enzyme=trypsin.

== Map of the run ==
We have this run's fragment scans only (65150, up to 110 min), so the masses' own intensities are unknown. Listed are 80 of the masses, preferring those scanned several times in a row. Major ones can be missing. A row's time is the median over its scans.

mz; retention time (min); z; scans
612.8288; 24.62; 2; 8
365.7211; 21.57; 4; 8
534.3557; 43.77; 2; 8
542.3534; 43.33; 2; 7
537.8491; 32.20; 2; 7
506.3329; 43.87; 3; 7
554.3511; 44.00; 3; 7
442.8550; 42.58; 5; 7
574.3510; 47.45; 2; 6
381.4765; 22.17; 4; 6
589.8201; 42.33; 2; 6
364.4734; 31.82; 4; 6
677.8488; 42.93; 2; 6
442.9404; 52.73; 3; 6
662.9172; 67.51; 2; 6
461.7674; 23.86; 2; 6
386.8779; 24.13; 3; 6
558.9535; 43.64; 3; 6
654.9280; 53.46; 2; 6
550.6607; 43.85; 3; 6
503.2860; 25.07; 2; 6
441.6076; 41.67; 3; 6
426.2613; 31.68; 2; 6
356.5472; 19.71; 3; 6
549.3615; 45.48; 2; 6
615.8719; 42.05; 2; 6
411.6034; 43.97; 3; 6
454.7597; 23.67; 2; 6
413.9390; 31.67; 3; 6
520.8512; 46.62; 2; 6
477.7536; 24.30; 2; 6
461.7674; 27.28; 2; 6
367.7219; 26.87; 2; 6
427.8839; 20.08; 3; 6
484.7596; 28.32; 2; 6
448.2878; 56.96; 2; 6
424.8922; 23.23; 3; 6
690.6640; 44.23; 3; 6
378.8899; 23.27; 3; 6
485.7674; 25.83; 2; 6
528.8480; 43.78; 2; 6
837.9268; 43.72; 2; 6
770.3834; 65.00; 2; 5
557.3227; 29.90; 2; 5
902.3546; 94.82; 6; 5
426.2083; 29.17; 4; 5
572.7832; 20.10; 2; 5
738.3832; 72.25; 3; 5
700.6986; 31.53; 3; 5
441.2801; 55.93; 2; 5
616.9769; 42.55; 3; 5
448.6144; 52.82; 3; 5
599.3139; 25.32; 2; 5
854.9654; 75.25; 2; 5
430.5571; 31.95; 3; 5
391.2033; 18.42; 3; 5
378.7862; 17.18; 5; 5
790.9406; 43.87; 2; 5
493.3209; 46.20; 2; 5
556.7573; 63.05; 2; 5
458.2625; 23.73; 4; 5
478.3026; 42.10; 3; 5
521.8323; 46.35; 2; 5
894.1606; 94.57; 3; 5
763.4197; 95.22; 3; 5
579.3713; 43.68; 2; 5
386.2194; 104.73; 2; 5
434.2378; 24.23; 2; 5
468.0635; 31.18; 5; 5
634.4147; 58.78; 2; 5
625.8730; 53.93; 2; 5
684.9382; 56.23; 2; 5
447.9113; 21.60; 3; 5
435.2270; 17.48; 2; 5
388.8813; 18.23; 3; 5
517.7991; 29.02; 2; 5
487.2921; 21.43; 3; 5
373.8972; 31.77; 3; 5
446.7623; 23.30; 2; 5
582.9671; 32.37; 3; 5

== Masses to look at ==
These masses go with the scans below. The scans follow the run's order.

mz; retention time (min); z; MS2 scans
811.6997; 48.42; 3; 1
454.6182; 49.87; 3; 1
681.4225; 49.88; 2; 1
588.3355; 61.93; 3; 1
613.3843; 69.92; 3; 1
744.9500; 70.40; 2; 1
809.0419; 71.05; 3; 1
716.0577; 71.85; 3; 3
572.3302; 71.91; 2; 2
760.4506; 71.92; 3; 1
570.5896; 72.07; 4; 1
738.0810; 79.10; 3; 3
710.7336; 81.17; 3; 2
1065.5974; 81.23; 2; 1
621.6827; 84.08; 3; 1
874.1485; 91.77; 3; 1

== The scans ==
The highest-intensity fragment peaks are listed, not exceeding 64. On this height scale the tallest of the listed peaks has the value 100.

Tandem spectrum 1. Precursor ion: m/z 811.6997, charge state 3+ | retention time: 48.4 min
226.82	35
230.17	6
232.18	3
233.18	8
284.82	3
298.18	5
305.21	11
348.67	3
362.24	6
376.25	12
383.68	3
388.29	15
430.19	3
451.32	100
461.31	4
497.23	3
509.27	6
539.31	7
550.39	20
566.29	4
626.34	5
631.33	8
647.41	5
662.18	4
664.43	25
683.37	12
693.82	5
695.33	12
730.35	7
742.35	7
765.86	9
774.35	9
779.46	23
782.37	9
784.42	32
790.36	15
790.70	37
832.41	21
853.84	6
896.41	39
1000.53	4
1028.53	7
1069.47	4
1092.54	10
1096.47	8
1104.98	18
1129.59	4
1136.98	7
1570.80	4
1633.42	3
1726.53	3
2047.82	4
ID: unknown

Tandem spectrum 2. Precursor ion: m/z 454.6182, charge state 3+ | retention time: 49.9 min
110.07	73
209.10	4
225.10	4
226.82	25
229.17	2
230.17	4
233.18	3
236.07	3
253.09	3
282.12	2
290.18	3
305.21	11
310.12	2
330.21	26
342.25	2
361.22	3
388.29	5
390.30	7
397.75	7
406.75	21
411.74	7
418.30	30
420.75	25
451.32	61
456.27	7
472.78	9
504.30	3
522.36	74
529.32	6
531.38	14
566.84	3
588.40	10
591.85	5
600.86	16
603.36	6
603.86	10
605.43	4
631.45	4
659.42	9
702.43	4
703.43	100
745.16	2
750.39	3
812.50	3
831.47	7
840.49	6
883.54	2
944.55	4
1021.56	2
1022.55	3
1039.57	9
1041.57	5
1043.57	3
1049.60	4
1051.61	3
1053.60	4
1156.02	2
ID: (+304.21)-LLGDHAK(+304.21) [firm, 99%]
Peak assignments:
110.07	73	imm. H
209.10	4	internal-HA
225.10	4	internal-DH-CO
226.82	25	unknown
229.17	2	unknown
230.17	4	unknown
233.18	3	unknown
236.07	3	unknown
253.09	3	internal-DH
282.12	2	unknown
290.18	3	unknown
305.21	11	intact tag
310.12	2	internal-GDH
330.21	26	y3^2+
342.25	2	unknown
361.22	3	unknown
388.29	5	unknown
390.30	7	a1
397.75	7	unknown
406.75	21	unknown
411.74	7	b5-H2O^2+
418.30	30	b1
420.75	25	b5^2+
451.32	61	y1
456.27	7	b6^2+
472.78	9	y6^2+
504.30	3	unknown
522.36	74	y2
529.32	6	unknown
531.38	14	b2
566.84	3	unknown
588.40	10	b3
591.85	5	unknown
600.86	16	unknown
603.36	6	unknown
603.86	10	unknown
605.43	4	unknown
631.45	4	unknown
659.42	9	y3
702.43	4	unknown
703.43	100	b4
745.16	2	unknown
750.39	3	unknown
812.50	3	a5
831.47	7	y5
840.49	6	b5
883.54	2	unknown
944.55	4	y6
1021.56	2	unknown
1022.55	3	unknown
1039.57	9	unknown
1041.57	5	unknown
1043.57	3	unknown
1049.60	4	unknown
1051.61	3	unknown
1053.60	4	unknown
1156.02	2	unknown

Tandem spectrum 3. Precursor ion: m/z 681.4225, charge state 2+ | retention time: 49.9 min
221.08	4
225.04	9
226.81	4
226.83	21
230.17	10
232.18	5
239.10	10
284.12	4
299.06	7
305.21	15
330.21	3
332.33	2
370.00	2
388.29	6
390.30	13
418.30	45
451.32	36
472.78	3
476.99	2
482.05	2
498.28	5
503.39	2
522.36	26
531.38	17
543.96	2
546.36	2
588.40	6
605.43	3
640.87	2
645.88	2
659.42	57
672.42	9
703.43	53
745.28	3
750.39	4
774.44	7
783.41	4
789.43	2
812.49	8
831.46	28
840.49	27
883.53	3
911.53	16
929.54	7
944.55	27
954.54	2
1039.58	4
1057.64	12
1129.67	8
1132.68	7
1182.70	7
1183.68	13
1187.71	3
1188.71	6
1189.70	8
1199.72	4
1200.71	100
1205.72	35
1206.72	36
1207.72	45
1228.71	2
Same neutral mass as scan 2, at another charge and at about the same time. The peaks in common include that scan's b4, b5, y1, y2, y3, y5, y6 and y6^2+.
ID: (+304.21)-LLGDHAK(+304.21) [firm, 99%]
Peak assignments:
221.08	4	unknown
225.04	9	unknown
226.81	4	unknown
226.83	21	unknown
230.17	10	unknown
232.18	5	unknown
239.10	10	unknown
284.12	4	unknown
299.06	7	unknown
305.21	15	intact tag
330.21	3	unknown
332.33	2	unknown
370.00	2	unknown
388.29	6	unknown
390.30	13	a1
418.30	45	b1
451.32	36	y1
472.78	3	y6^2+
476.99	2	unknown
482.05	2	unknown
498.28	5	unknown
503.39	2	a2
522.36	26	y2
531.38	17	b2
543.96	2	unknown
546.36	2	unknown
588.40	6	b3
605.43	3	unknown
640.87	2	unknown
645.88	2	unknown
659.42	57	y3
672.42	9	parent-H2O^2+
703.43	53	b4
745.28	3	unknown
750.39	4	unknown
774.44	7	y4
783.41	4	unknown
789.43	2	unknown
812.49	8	a5
831.46	28	y5
840.49	27	b5
883.53	3	a6
911.53	16	b6
929.54	7	unknown
944.55	27	y6
954.54	2	unknown
1039.58	4	unknown
1057.64	12	unknown
1129.67	8	unknown
1132.68	7	unknown
1182.70	7	unknown
1183.68	13	unknown
1187.71	3	unknown
1188.71	6	unknown
1189.70	8	unknown
1199.72	4	unknown
1200.71	100	unknown
1205.72	35	unknown
1206.72	36	unknown
1207.72	45	unknown
1228.71	2	unknown

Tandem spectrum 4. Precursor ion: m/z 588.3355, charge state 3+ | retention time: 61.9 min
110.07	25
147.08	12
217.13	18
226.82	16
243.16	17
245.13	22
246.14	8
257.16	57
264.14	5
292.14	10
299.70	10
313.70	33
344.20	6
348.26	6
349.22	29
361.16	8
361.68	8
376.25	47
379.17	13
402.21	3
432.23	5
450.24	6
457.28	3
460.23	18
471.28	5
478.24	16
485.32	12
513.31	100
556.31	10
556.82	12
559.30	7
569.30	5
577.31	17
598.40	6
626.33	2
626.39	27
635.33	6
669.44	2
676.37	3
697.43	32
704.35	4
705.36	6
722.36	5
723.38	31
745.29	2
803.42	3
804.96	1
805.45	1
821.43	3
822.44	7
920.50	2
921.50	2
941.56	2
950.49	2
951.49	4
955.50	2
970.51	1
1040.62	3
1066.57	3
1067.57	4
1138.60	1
ID: (+304.21)-AHLAPFVPGHSVVQ [firm, 99%]
Peak assignments:
110.07	25	imm. H
147.08	12	y1
217.13	18	internal-PF-CO
226.82	16	unknown
243.16	17	unknown
245.13	22	internal-PF
246.14	8	y2
257.16	57	b2^2+
264.14	5	unknown
292.14	10	internal-PGH
299.70	10	unknown
313.70	33	b3^2+
344.20	6	internal-PFV
348.26	6	a1
349.22	29	b4^2+
361.16	8	unknown
361.68	8	unknown
376.25	47	b1
379.17	13	internal-PGHS
402.21	3	unknown
432.23	5	unknown
450.24	6	unknown
457.28	3	unknown
460.23	18	unknown
471.28	5	b6^2+
478.24	16	internal-PGHSV
485.32	12	a2
513.31	100	b2
556.31	10	unknown
556.82	12	unknown
559.30	7	unknown
569.30	5	y5
577.31	17	internal-PGHSVV
598.40	6	a3
626.33	2	y6
626.39	27	b3
635.33	6	internal-PFVPGH
669.44	2	a4
676.37	3	unknown
697.43	32	b4
704.35	4	unknown
705.36	6	unknown
722.36	5	unknown
723.38	31	y7
745.29	2	unknown
803.42	3	unknown
804.96	1	unknown
805.45	1	unknown
821.43	3	unknown
822.44	7	y8
920.50	2	unknown
921.50	2	unknown
941.56	2	b6
950.49	2	unknown
951.49	4	unknown
955.50	2	unknown
970.51	1	unknown
1040.62	3	b7
1066.57	3	y10
1067.57	4	y10 13C
1138.60	1	unknown

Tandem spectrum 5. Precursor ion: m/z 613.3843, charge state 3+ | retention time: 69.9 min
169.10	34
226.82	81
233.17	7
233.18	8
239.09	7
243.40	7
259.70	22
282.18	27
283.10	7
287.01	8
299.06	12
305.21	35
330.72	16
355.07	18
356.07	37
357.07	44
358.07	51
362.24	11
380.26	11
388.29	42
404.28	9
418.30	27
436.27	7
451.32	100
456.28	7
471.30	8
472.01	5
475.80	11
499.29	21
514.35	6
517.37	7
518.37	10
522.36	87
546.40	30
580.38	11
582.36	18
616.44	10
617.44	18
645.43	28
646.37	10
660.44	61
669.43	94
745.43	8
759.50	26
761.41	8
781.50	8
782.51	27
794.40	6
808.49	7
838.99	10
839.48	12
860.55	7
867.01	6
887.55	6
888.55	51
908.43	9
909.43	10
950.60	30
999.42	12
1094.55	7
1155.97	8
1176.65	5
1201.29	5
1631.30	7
ID: K(+304.21)LNVEPALFAK(+304.21) [firm, 98%]
Peak assignments:
169.10	34	internal-PA
226.82	81	unknown
233.17	7	unknown
233.18	8	unknown
239.09	7	unknown
243.40	7	unknown
259.70	22	unknown
282.18	27	internal-PAL
283.10	7	unknown
287.01	8	unknown
299.06	12	unknown
305.21	35	intact tag
330.72	16	b3^2+
355.07	18	unknown
356.07	37	unknown
357.07	44	unknown
358.07	51	unknown
362.24	11	unknown
380.26	11	b4^2+
388.29	42	unknown
404.28	9	unknown
418.30	27	unknown
436.27	7	b5-NH3^2+
451.32	100	y1
456.28	7	unknown
471.30	8	unknown
472.01	5	unknown
475.80	11	y6^2+
499.29	21	unknown
514.35	6	unknown
517.37	7	unknown
518.37	10	unknown
522.36	87	y2
546.40	30	b2
580.38	11	unknown
582.36	18	unknown
616.44	10	unknown
617.44	18	unknown
645.43	28	unknown
646.37	10	unknown
660.44	61	b3
669.43	94	y3
745.43	8	unknown
759.50	26	b4
761.41	8	unknown
781.50	8	unknown
782.51	27	y4
794.40	6	unknown
808.49	7	unknown
838.99	10	unknown
839.48	12	unknown
860.55	7	a5
867.01	6	unknown
887.55	6	unknown
888.55	51	b5
908.43	9	unknown
909.43	10	unknown
950.60	30	y6
999.42	12	unknown
1094.55	7	unknown
1155.97	8	unknown
1176.65	5	unknown
1201.29	5	unknown
1631.30	7	unknown

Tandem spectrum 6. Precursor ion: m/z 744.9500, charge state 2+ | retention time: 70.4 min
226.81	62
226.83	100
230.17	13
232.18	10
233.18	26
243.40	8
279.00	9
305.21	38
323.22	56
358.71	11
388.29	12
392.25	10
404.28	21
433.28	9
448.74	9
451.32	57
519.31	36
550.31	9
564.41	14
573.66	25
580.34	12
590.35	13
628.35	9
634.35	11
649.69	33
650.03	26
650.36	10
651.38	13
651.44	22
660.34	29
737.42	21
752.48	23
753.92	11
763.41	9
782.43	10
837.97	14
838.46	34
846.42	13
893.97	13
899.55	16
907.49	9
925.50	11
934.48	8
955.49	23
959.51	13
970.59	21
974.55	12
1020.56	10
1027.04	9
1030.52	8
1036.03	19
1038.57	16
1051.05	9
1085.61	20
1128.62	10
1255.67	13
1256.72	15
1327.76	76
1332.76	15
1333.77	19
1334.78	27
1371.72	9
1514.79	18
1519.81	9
ID: (+304.21)-VDAFTSIK(+304.21) [firm, 99%]
Peak assignments:
226.81	62	unknown
226.83	100	unknown
230.17	13	unknown
232.18	10	unknown
233.18	26	unknown
243.40	8	unknown
279.00	9	unknown
305.21	38	intact tag
323.22	56	unknown
358.71	11	unknown
388.29	12	unknown
392.25	10	unknown
404.28	21	b1
433.28	9	unknown
448.74	9	unknown
451.32	57	y1
519.31	36	b2
550.31	9	unknown
564.41	14	y2
573.66	25	unknown
580.34	12	unknown
590.35	13	b3
628.35	9	unknown
634.35	11	unknown
649.69	33	unknown
650.03	26	unknown
650.36	10	unknown
651.38	13	unknown
651.44	22	y3
660.34	29	unknown
737.42	21	b4
752.48	23	y4
753.92	11	unknown
763.41	9	unknown
782.43	10	unknown
837.97	14	unknown
838.46	34	b5
846.42	13	unknown
893.97	13	unknown
899.55	16	y5
907.49	9	b6-H2O
925.50	11	b6
934.48	8	unknown
955.49	23	unknown
959.51	13	unknown
970.59	21	y6
974.55	12	unknown
1020.56	10	unknown
1027.04	9	unknown
1030.52	8	unknown
1036.03	19	unknown
1038.57	16	b7
1051.05	9	unknown
1085.61	20	y7
1128.62	10	unknown
1255.67	13	unknown
1256.72	15	unknown
1327.76	76	unknown
1332.76	15	unknown
1333.77	19	unknown
1334.78	27	unknown
1371.72	9	unknown
1514.79	18	unknown
1519.81	9	unknown

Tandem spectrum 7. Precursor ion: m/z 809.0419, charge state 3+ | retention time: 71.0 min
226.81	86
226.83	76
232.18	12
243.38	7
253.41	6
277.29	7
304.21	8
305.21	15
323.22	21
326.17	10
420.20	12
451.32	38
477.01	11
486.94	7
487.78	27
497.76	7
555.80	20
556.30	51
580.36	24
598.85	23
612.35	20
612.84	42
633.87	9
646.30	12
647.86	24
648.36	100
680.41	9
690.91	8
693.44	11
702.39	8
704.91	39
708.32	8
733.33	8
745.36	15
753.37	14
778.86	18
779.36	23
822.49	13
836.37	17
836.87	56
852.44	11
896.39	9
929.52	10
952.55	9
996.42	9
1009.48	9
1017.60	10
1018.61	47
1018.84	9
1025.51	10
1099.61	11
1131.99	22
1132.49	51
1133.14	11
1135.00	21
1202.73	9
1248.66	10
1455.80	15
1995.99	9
ID: (+304.21)-EGFDDRDFEIYSPEMGGR with an M+1 precursor [good, 90%]
Peak assignments:
226.81	86	unknown
226.83	76	unknown
232.18	12	unknown
243.38	7	unknown
253.41	6	unknown
277.29	7	unknown
304.21	8	unknown
305.21	15	intact tag
323.22	21	unknown
326.17	10	unknown
420.20	12	y4
451.32	38	unknown
477.01	11	unknown
486.94	7	unknown
487.78	27	unknown
497.76	7	unknown
555.80	20	unknown
556.30	51	unknown
580.36	24	unknown
598.85	23	unknown
612.35	20	unknown
612.84	42	unknown
633.87	9	unknown
646.30	12	y6
647.86	24	unknown
648.36	100	unknown
680.41	9	unknown
690.91	8	unknown
693.44	11	unknown
702.39	8	unknown
704.91	39	unknown
708.32	8	b9^2+
733.33	8	y7
745.36	15	unknown
753.37	14	b4
778.86	18	y13^2+
779.36	23	y13^2+ 13C
822.49	13	unknown
836.37	17	y14^2+
836.87	56	y14^2+ 13C
852.44	11	unknown
896.39	9	y8
929.52	10	unknown
952.55	9	unknown
996.42	9	unknown
1009.48	9	y9
1017.60	10	unknown
1018.61	47	unknown
1018.84	9	unknown
1025.51	10	unknown
1099.61	11	unknown
1131.99	22	unknown
1132.49	51	unknown
1133.14	11	unknown
1135.00	21	unknown
1202.73	9	unknown
1248.66	10	unknown
1455.80	15	unknown
1995.99	9	unknown

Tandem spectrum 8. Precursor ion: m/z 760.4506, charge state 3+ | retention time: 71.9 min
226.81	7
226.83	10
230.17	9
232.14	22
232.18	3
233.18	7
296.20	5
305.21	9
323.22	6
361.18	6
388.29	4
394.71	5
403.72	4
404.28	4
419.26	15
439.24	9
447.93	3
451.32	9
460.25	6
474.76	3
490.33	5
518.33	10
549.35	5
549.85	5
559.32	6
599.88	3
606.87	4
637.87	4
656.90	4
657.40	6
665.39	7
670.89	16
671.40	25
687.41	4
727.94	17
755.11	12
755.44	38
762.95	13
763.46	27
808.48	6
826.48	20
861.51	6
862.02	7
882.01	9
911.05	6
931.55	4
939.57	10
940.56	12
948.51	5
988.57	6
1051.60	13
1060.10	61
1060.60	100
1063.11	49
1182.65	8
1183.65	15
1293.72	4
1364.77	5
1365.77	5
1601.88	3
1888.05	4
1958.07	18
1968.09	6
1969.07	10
ID: (+304.21)-NVFK(+304.21)NEIAPVVVEGR [firm, 99%]
Peak assignments:
226.81	7	unknown
226.83	10	unknown
230.17	9	unknown
232.14	22	y2
232.18	3	unknown
233.18	7	unknown
296.20	5	internal-PVV
305.21	9	intact tag
323.22	6	unknown
361.18	6	y3
388.29	4	unknown
394.71	5	unknown
403.72	4	unknown
404.28	4	unknown
419.26	15	b1
439.24	9	unknown
447.93	3	unknown
451.32	9	unknown
460.25	6	y4
474.76	3	unknown
490.33	5	a2
518.33	10	b2
549.35	5	b4^2+
549.85	5	b4^2+ 13C
559.32	6	y5
599.88	3	unknown
606.87	4	unknown
637.87	4	unknown
656.90	4	unknown
657.40	6	unknown
665.39	7	b3
670.89	16	b6^2+
671.40	25	b6^2+ 13C
687.41	4	unknown
727.94	17	unknown
755.11	12	unknown
755.44	38	y7
762.95	13	b8^2+
763.46	27	unknown
808.48	6	unknown
826.48	20	y8
861.51	6	unknown
862.02	7	unknown
882.01	9	unknown
911.05	6	unknown
931.55	4	unknown
939.57	10	y9
940.56	12	y9 13C
948.51	5	unknown
988.57	6	unknown
1051.60	13	unknown
1060.10	61	unknown
1060.60	100	unknown
1063.11	49	unknown
1182.65	8	y11
1183.65	15	unknown
1293.72	4	unknown
1364.77	5	unknown
1365.77	5	unknown
1601.88	3	unknown
1888.05	4	unknown
1958.07	18	unknown
1968.09	6	unknown
1969.07	10	unknown

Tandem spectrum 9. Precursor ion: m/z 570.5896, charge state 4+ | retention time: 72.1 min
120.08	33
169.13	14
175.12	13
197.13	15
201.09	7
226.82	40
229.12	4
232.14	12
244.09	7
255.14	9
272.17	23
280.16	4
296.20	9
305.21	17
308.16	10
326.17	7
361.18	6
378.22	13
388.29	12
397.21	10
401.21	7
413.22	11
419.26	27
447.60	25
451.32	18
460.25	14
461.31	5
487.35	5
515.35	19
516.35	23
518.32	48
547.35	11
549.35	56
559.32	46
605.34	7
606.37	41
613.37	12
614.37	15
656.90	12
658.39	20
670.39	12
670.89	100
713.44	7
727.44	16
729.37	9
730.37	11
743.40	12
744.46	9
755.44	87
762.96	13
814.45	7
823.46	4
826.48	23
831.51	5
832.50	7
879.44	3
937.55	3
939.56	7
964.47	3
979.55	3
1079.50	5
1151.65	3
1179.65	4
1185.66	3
Same neutral mass as scan 8, at another charge and at about the same time. Recurring here: that scan's b8^2+, y2, y3, y4, y5, y7, y8 and y9.
ID: (+304.21)-NVFK(+304.21)NEIAPVVVEGR [firm, 99%]
Peak assignments:
120.08	33	imm. F
169.13	14	internal-PV-CO
175.12	13	y1
197.13	15	internal-PV
201.09	7	unknown
226.82	40	unknown
229.12	4	internal-VE
232.14	12	y2
244.09	7	internal-NE
255.14	9	unknown
272.17	23	unknown
280.16	4	y5^2+
296.20	9	internal-PVV
305.21	17	intact tag
308.16	10	unknown
326.17	7	unknown
361.18	6	y3
378.22	13	y7^2+
388.29	12	unknown
397.21	10	unknown
401.21	7	unknown
413.22	11	unknown
419.26	27	b1
447.60	25	unknown
451.32	18	unknown
460.25	14	y4
461.31	5	unknown
487.35	5	unknown
515.35	19	unknown
516.35	23	unknown
518.32	48	b2
547.35	11	internal-K(+304.21)N
549.35	56	b4^2+
559.32	46	y5
605.34	7	unknown
606.37	41	b5^2+
613.37	12	unknown
614.37	15	unknown
656.90	12	unknown
658.39	20	y6
670.39	12	unknown
670.89	100	b6^2+
713.44	7	unknown
727.44	16	b7^2+
729.37	9	unknown
730.37	11	unknown
743.40	12	unknown
744.46	9	unknown
755.44	87	y7
762.96	13	b8^2+
814.45	7	unknown
823.46	4	internal-FK(+304.21)NE
826.48	23	y8
831.51	5	unknown
832.50	7	unknown
879.44	3	unknown
937.55	3	unknown
939.56	7	y9
964.47	3	unknown
979.55	3	unknown
1079.50	5	unknown
1151.65	3	unknown
1179.65	4	unknown
1185.66	3	unknown

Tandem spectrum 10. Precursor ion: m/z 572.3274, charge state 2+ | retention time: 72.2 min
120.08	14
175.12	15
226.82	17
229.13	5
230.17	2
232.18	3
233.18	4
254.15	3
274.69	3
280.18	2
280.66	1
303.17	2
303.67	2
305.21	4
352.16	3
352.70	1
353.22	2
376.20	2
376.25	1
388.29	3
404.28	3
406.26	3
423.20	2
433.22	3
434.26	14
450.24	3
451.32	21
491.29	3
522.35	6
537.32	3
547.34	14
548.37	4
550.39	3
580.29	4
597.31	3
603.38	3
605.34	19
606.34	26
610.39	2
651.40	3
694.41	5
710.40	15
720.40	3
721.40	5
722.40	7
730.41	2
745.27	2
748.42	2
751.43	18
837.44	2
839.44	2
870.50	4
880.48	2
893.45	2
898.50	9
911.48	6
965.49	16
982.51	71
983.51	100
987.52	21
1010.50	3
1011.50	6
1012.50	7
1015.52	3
ID: (+304.21)-EIFGFAR [firm, 99%]
Peak assignments:
120.08	14	imm. F
175.12	15	y1
226.82	17	unknown
229.13	5	y2-NH3
230.17	2	unknown
232.18	3	unknown
233.18	4	unknown
254.15	3	unknown
274.69	3	unknown
280.18	2	unknown
280.66	1	unknown
303.17	2	unknown
303.67	2	unknown
305.21	4	intact tag
352.16	3	internal-FGF
352.70	1	unknown
353.22	2	unknown
376.20	2	y3-NH3
376.25	1	unknown
388.29	3	unknown
404.28	3	unknown
406.26	3	a1
423.20	2	internal-FGFA
433.22	3	y4-NH3
434.26	14	b1
450.24	3	y4
451.32	21	unknown
491.29	3	unknown
522.35	6	unknown
537.32	3	unknown
547.34	14	b2
548.37	4	unknown
550.39	3	unknown
580.29	4	y5-NH3
597.31	3	y5
603.38	3	unknown
605.34	19	unknown
606.34	26	unknown
610.39	2	unknown
651.40	3	unknown
694.41	5	b3
710.40	15	y6
720.40	3	unknown
721.40	5	unknown
722.40	7	unknown
730.41	2	unknown
745.27	2	unknown
748.42	2	unknown
751.43	18	b4
837.44	2	unknown
839.44	2	unknown
870.50	4	a5
880.48	2	b5-H2O
893.45	2	unknown
898.50	9	b5
911.48	6	unknown
965.49	16	unknown
982.51	71	unknown
983.51	100	unknown
987.52	21	unknown
1010.50	3	unknown
1011.50	6	unknown
1012.50	7	unknown
1015.52	3	unknown

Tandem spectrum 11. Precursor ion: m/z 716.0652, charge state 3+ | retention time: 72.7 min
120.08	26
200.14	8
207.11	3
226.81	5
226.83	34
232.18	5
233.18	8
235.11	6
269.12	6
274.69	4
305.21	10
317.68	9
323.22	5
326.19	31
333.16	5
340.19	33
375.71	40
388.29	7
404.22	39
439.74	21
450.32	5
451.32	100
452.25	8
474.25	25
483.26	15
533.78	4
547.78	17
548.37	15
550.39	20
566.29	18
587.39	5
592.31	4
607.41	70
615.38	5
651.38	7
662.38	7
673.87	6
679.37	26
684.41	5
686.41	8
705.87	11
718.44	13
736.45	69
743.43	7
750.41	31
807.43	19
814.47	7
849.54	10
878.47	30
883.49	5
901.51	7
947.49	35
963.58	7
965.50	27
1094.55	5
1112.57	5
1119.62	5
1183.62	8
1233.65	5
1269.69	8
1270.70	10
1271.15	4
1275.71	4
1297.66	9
ID: (+304.21)-M(+15.99)NIAGASFANIEGVK(+304.21) [firm, 99%]
Peak assignments:
120.08	26	imm. F
200.14	8	unknown
207.11	3	internal-SF-CO
226.81	5	unknown
226.83	34	unknown
232.18	5	unknown
233.18	8	unknown
235.11	6	internal-SF
269.12	6	unknown
274.69	4	unknown
305.21	10	intact tag
317.68	9	unknown
323.22	5	unknown
326.19	31	unknown
333.16	5	internal-FAN
340.19	33	unknown
375.71	40	unknown
388.29	7	unknown
404.22	39	unknown
439.74	21	unknown
450.32	5	unknown
451.32	100	y1
452.25	8	b1
474.25	25	unknown
483.26	15	unknown
533.78	4	unknown
547.78	17	unknown
548.37	15	unknown
550.39	20	y2
566.29	18	b2
587.39	5	unknown
592.31	4	unknown
607.41	70	y3
615.38	5	b3-CH4SO
651.38	7	a3
662.38	7	unknown
673.87	6	unknown
679.37	26	b3
684.41	5	unknown
686.41	8	b4-CH4SO
705.87	11	unknown
718.44	13	y4-H2O
736.45	69	y4
743.43	7	b5-CH4SO
750.41	31	b4
807.43	19	b5
814.47	7	b6-CH4SO
849.54	10	y5
878.47	30	b6
883.49	5	unknown
901.51	7	b7-CH4SO
947.49	35	b7-H2O
963.58	7	y6
965.50	27	b7
1094.55	5	b8-H2O
1112.57	5	b8
1119.62	5	b9-CH4SO
1183.62	8	b9
1233.65	5	b10-CH4SO
1269.69	8	unknown
1270.70	10	unknown
1271.15	4	unknown
1275.71	4	unknown
1297.66	9	b10

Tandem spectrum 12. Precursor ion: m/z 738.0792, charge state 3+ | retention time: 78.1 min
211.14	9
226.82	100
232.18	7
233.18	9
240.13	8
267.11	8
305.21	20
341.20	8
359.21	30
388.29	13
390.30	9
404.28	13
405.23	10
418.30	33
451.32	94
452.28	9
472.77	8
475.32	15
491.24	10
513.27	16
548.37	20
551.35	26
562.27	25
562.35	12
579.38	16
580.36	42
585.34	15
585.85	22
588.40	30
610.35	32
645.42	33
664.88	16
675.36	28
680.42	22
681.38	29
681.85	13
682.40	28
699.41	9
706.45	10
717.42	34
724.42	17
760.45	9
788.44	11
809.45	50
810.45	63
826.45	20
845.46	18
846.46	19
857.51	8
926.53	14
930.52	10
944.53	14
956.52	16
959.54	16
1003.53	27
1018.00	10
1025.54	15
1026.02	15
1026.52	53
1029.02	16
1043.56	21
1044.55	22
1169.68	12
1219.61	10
ID: (+304.21)-FSAAQFSPLLEHEK(+304.21) [firm, 99%]
Peak assignments:
211.14	9	unknown
226.82	100	unknown
232.18	7	unknown
233.18	9	unknown
240.13	8	unknown
267.11	8	unknown
305.21	20	intact tag
341.20	8	unknown
359.21	30	y3^2+
388.29	13	unknown
390.30	9	unknown
404.28	13	unknown
405.23	10	unknown
418.30	33	unknown
451.32	94	y1
452.28	9	b1
472.77	8	unknown
475.32	15	unknown
491.24	10	unknown
513.27	16	unknown
548.37	20	unknown
551.35	26	unknown
562.27	25	unknown
562.35	12	y2-H2O
579.38	16	unknown
580.36	42	y2
585.34	15	y7^2+
585.85	22	y7^2+ 13C
588.40	30	unknown
610.35	32	b3
645.42	33	unknown
664.88	16	unknown
675.36	28	unknown
680.42	22	unknown
681.38	29	unknown
681.85	13	unknown
682.40	28	unknown
699.41	9	y3-H2O
706.45	10	unknown
717.42	34	y3
724.42	17	unknown
760.45	9	unknown
788.44	11	unknown
809.45	50	b5
810.45	63	unknown
826.45	20	unknown
845.46	18	unknown
846.46	19	y4
857.51	8	unknown
926.53	14	unknown
930.52	10	unknown
944.53	14	unknown
956.52	16	b6
959.54	16	y5
1003.53	27	unknown
1018.00	10	unknown
1025.54	15	b7-H2O
1026.02	15	unknown
1026.52	53	b7-NH3
1029.02	16	unknown
1043.56	21	unknown
1044.55	22	unknown
1169.68	12	y7
1219.61	10	unknown
Probable co-eluting peptide: (+304.21)-VFM(+15.99)QPASEGTGIIAGGAMR/3 at m/z 738.38, with y5 491.24, b2 551.35, y6 562.27, y7 675.36, y8 788.44, b4 826.45, y9 845.46, y11 1003.53, y13 1219.61

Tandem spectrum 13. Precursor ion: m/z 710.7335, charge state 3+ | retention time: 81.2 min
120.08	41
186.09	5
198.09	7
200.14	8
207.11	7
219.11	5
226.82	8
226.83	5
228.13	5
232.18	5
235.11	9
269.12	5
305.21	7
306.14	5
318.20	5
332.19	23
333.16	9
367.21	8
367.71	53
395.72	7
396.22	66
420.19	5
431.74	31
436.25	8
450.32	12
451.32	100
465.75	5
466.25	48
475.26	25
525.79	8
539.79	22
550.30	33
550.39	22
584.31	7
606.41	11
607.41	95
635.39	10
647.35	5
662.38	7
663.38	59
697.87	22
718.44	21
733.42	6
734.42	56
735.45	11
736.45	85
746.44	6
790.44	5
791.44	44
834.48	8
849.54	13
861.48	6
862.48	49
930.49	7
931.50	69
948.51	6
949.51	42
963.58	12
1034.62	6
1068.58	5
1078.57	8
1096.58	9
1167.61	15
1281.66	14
Against scan 11, this peptide measures about 16.00 Da lighter. Shared peaks include that scan's y1, y2, y3, y4, y5 and y6. Moved by the same mass: scan 11's b1 to 436.25, b2 to 550.30, b3 to 663.38, b4 to 734.42, b5 to 791.44.
ID: (+304.21)-MNIAGASFANIEGVK(+304.21) [firm, 99%]
Peak assignments:
120.08	41	imm. F
186.09	5	internal-AN
198.09	7	unknown
200.14	8	internal-NI-CO
207.11	7	internal-SF-CO
219.11	5	internal-FA
226.82	8	unknown
226.83	5	unknown
228.13	5	internal-NI
232.18	5	unknown
235.11	9	internal-SF
269.12	5	unknown
305.21	7	intact tag
306.14	5	internal-ASF
318.20	5	unknown
332.19	23	unknown
333.16	9	internal-FAN
367.21	8	unknown
367.71	53	unknown
395.72	7	unknown
396.22	66	unknown
420.19	5	internal-SFAN
431.74	31	unknown
436.25	8	b1
450.32	12	unknown
451.32	100	y1
465.75	5	unknown
466.25	48	unknown
475.26	25	unknown
525.79	8	unknown
539.79	22	unknown
550.30	33	b2
550.39	22	y2
584.31	7	unknown
606.41	11	unknown
607.41	95	y3
635.39	10	a3
647.35	5	unknown
662.38	7	unknown
663.38	59	b3
697.87	22	unknown
718.44	21	y4-H2O
733.42	6	unknown
734.42	56	b4
735.45	11	unknown
736.45	85	y4
746.44	6	unknown
790.44	5	unknown
791.44	44	b5
834.48	8	a6
849.54	13	y5
861.48	6	unknown
862.48	49	b6
930.49	7	unknown
931.50	69	b7-H2O
948.51	6	unknown
949.51	42	b7
963.58	12	y6
1034.62	6	y7
1068.58	5	a8
1078.57	8	b8-H2O
1096.58	9	b8
1167.61	15	b9
1281.66	14	b10

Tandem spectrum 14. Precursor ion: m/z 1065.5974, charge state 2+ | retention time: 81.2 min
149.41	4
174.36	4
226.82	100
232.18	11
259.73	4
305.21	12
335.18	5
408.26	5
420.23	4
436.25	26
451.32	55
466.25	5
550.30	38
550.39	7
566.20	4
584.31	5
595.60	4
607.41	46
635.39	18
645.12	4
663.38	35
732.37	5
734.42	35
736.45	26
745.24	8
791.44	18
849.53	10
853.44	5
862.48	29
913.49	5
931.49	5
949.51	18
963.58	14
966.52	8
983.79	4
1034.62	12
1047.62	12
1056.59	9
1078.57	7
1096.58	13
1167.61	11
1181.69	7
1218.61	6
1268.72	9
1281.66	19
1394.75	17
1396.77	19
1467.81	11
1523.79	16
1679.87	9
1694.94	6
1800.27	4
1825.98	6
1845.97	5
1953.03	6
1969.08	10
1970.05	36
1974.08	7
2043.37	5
The same neutral mass as scan 13, at another charge and at about the same time. Shared peaks include that scan's b10, y1, y2, y3, y4, y5, y6 and y7.
ID: (+304.21)-MNIAGASFANIEGVK(+304.21) [firm, 99%]
Peak assignments:
149.41	4	unknown
174.36	4	unknown
226.82	100	unknown
232.18	11	unknown
259.73	4	unknown
305.21	12	intact tag
335.18	5	unknown
408.26	5	a1
420.23	4	unknown
436.25	26	b1
451.32	55	y1
466.25	5	unknown
550.30	38	b2
550.39	7	y2
566.20	4	unknown
584.31	5	unknown
595.60	4	unknown
607.41	46	y3
635.39	18	a3
645.12	4	unknown
663.38	35	b3
732.37	5	unknown
734.42	35	b4
736.45	26	y4
745.24	8	unknown
791.44	18	b5
849.53	10	y5
853.44	5	unknown
862.48	29	b6
913.49	5	unknown
931.49	5	b7-H2O
949.51	18	b7
963.58	14	y6
966.52	8	unknown
983.79	4	unknown
1034.62	12	y7
1047.62	12	unknown
1056.59	9	parent-H2O^2+
1078.57	7	b8-H2O
1096.58	13	b8
1167.61	11	b9
1181.69	7	y8
1218.61	6	unknown
1268.72	9	y9
1281.66	19	b10
1394.75	17	b11
1396.77	19	y11
1467.81	11	y12
1523.79	16	b12
1679.87	9	b14
1694.94	6	y14
1800.27	4	unknown
1825.98	6	unknown
1845.97	5	unknown
1953.03	6	unknown
1969.08	10	unknown
1970.05	36	unknown
1974.08	7	unknown
2043.37	5	unknown

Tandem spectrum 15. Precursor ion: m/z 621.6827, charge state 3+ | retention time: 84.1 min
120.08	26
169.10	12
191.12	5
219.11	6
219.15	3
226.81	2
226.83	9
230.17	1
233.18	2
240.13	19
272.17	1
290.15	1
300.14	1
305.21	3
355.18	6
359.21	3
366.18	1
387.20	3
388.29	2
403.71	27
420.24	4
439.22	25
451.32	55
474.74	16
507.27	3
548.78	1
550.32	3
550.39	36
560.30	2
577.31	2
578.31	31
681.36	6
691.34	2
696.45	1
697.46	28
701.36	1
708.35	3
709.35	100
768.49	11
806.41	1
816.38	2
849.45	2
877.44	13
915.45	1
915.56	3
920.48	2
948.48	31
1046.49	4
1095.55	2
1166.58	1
ID: (+304.21)-DSAMPAAFAFVK(+304.21) [firm, 99%]
Peak assignments:
120.08	26	imm. F
169.10	12	internal-PA
191.12	5	internal-AF-CO
219.11	6	internal-AF
219.15	3	unknown
226.81	2	unknown
226.83	9	unknown
230.17	1	unknown
233.18	2	unknown
240.13	19	internal-PAA
272.17	1	unknown
290.15	1	internal-AAF
300.14	1	internal-AMP
305.21	3	intact tag
355.18	6	unknown
359.21	3	unknown
366.18	1	internal-FAF
387.20	3	internal-PAAF
388.29	2	unknown
403.71	27	unknown
420.24	4	b1
439.22	25	unknown
451.32	55	y1
474.74	16	unknown
507.27	3	b2
548.78	1	unknown
550.32	3	a3
550.39	36	y2
560.30	2	b3-H2O
577.31	2	unknown
578.31	31	b3
681.36	6	a4
691.34	2	b4-H2O
696.45	1	unknown
697.46	28	y3
701.36	1	unknown
708.35	3	unknown
709.35	100	b4
768.49	11	y4
806.41	1	b5
816.38	2	unknown
849.45	2	a6
877.44	13	b6
915.45	1	unknown
915.56	3	y5
920.48	2	a7
948.48	31	b7
1046.49	4	unknown
1095.55	2	b8
1166.58	1	b9

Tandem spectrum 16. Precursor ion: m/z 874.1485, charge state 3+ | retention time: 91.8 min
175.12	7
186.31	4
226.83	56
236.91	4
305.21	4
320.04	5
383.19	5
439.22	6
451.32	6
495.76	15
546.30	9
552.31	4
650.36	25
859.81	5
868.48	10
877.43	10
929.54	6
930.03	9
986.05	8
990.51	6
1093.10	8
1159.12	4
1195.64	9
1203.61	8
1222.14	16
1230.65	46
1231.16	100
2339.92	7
ID: (+304.21)-GNTGENLLALLEGRLDNVVYR [good, 90%]
Peak assignments:
175.12	7	y1
186.31	4	unknown
226.83	56	unknown
236.91	4	unknown
305.21	4	intact tag
320.04	5	unknown
383.19	5	y6^2+
439.22	6	unknown
451.32	6	unknown
495.76	15	unknown
546.30	9	y9^2+
552.31	4	unknown
650.36	25	y5
859.81	5	unknown
868.48	10	parent-NH3^3+
877.43	10	b6
929.54	6	y16^2+
930.03	9	unknown
986.05	8	b16^2+
990.51	6	b7
1093.10	8	unknown
1159.12	4	unknown
1195.64	9	unknown
1203.61	8	y10-NH3
1222.14	16	unknown
1230.65	46	unknown
1231.16	100	unknown
2339.92	7	unknown

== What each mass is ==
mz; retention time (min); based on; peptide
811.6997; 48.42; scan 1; not assigned
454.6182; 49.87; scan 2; (+304.21)-LLGDHAK(+304.21)
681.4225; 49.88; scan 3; (+304.21)-LLGDHAK(+304.21)
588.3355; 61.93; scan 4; (+304.21)-AHLAPFVPGHSVVQ
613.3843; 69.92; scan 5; K(+304.21)LNVEPALFAK(+304.21)
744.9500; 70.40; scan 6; (+304.21)-VDAFTSIK(+304.21)
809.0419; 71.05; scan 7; (+304.21)-EGFDDRDFEIYSPEMGGR with an M+1 precursor
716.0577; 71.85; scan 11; (+304.21)-M(+15.99)NIAGASFANIEGVK(+304.21)
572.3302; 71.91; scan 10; (+304.21)-EIFGFAR
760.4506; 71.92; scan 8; (+304.21)-NVFK(+304.21)NEIAPVVVEGR
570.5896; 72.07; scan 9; (+304.21)-NVFK(+304.21)NEIAPVVVEGR
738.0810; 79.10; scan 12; (+304.21)-FSAAQFSPLLEHEK(+304.21)
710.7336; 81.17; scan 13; (+304.21)-MNIAGASFANIEGVK(+304.21)
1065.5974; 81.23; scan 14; (+304.21)-MNIAGASFANIEGVK(+304.21)
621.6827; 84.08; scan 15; (+304.21)-DSAMPAAFAFVK(+304.21)
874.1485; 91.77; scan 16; (+304.21)-GNTGENLLALLEGRLDNVVYR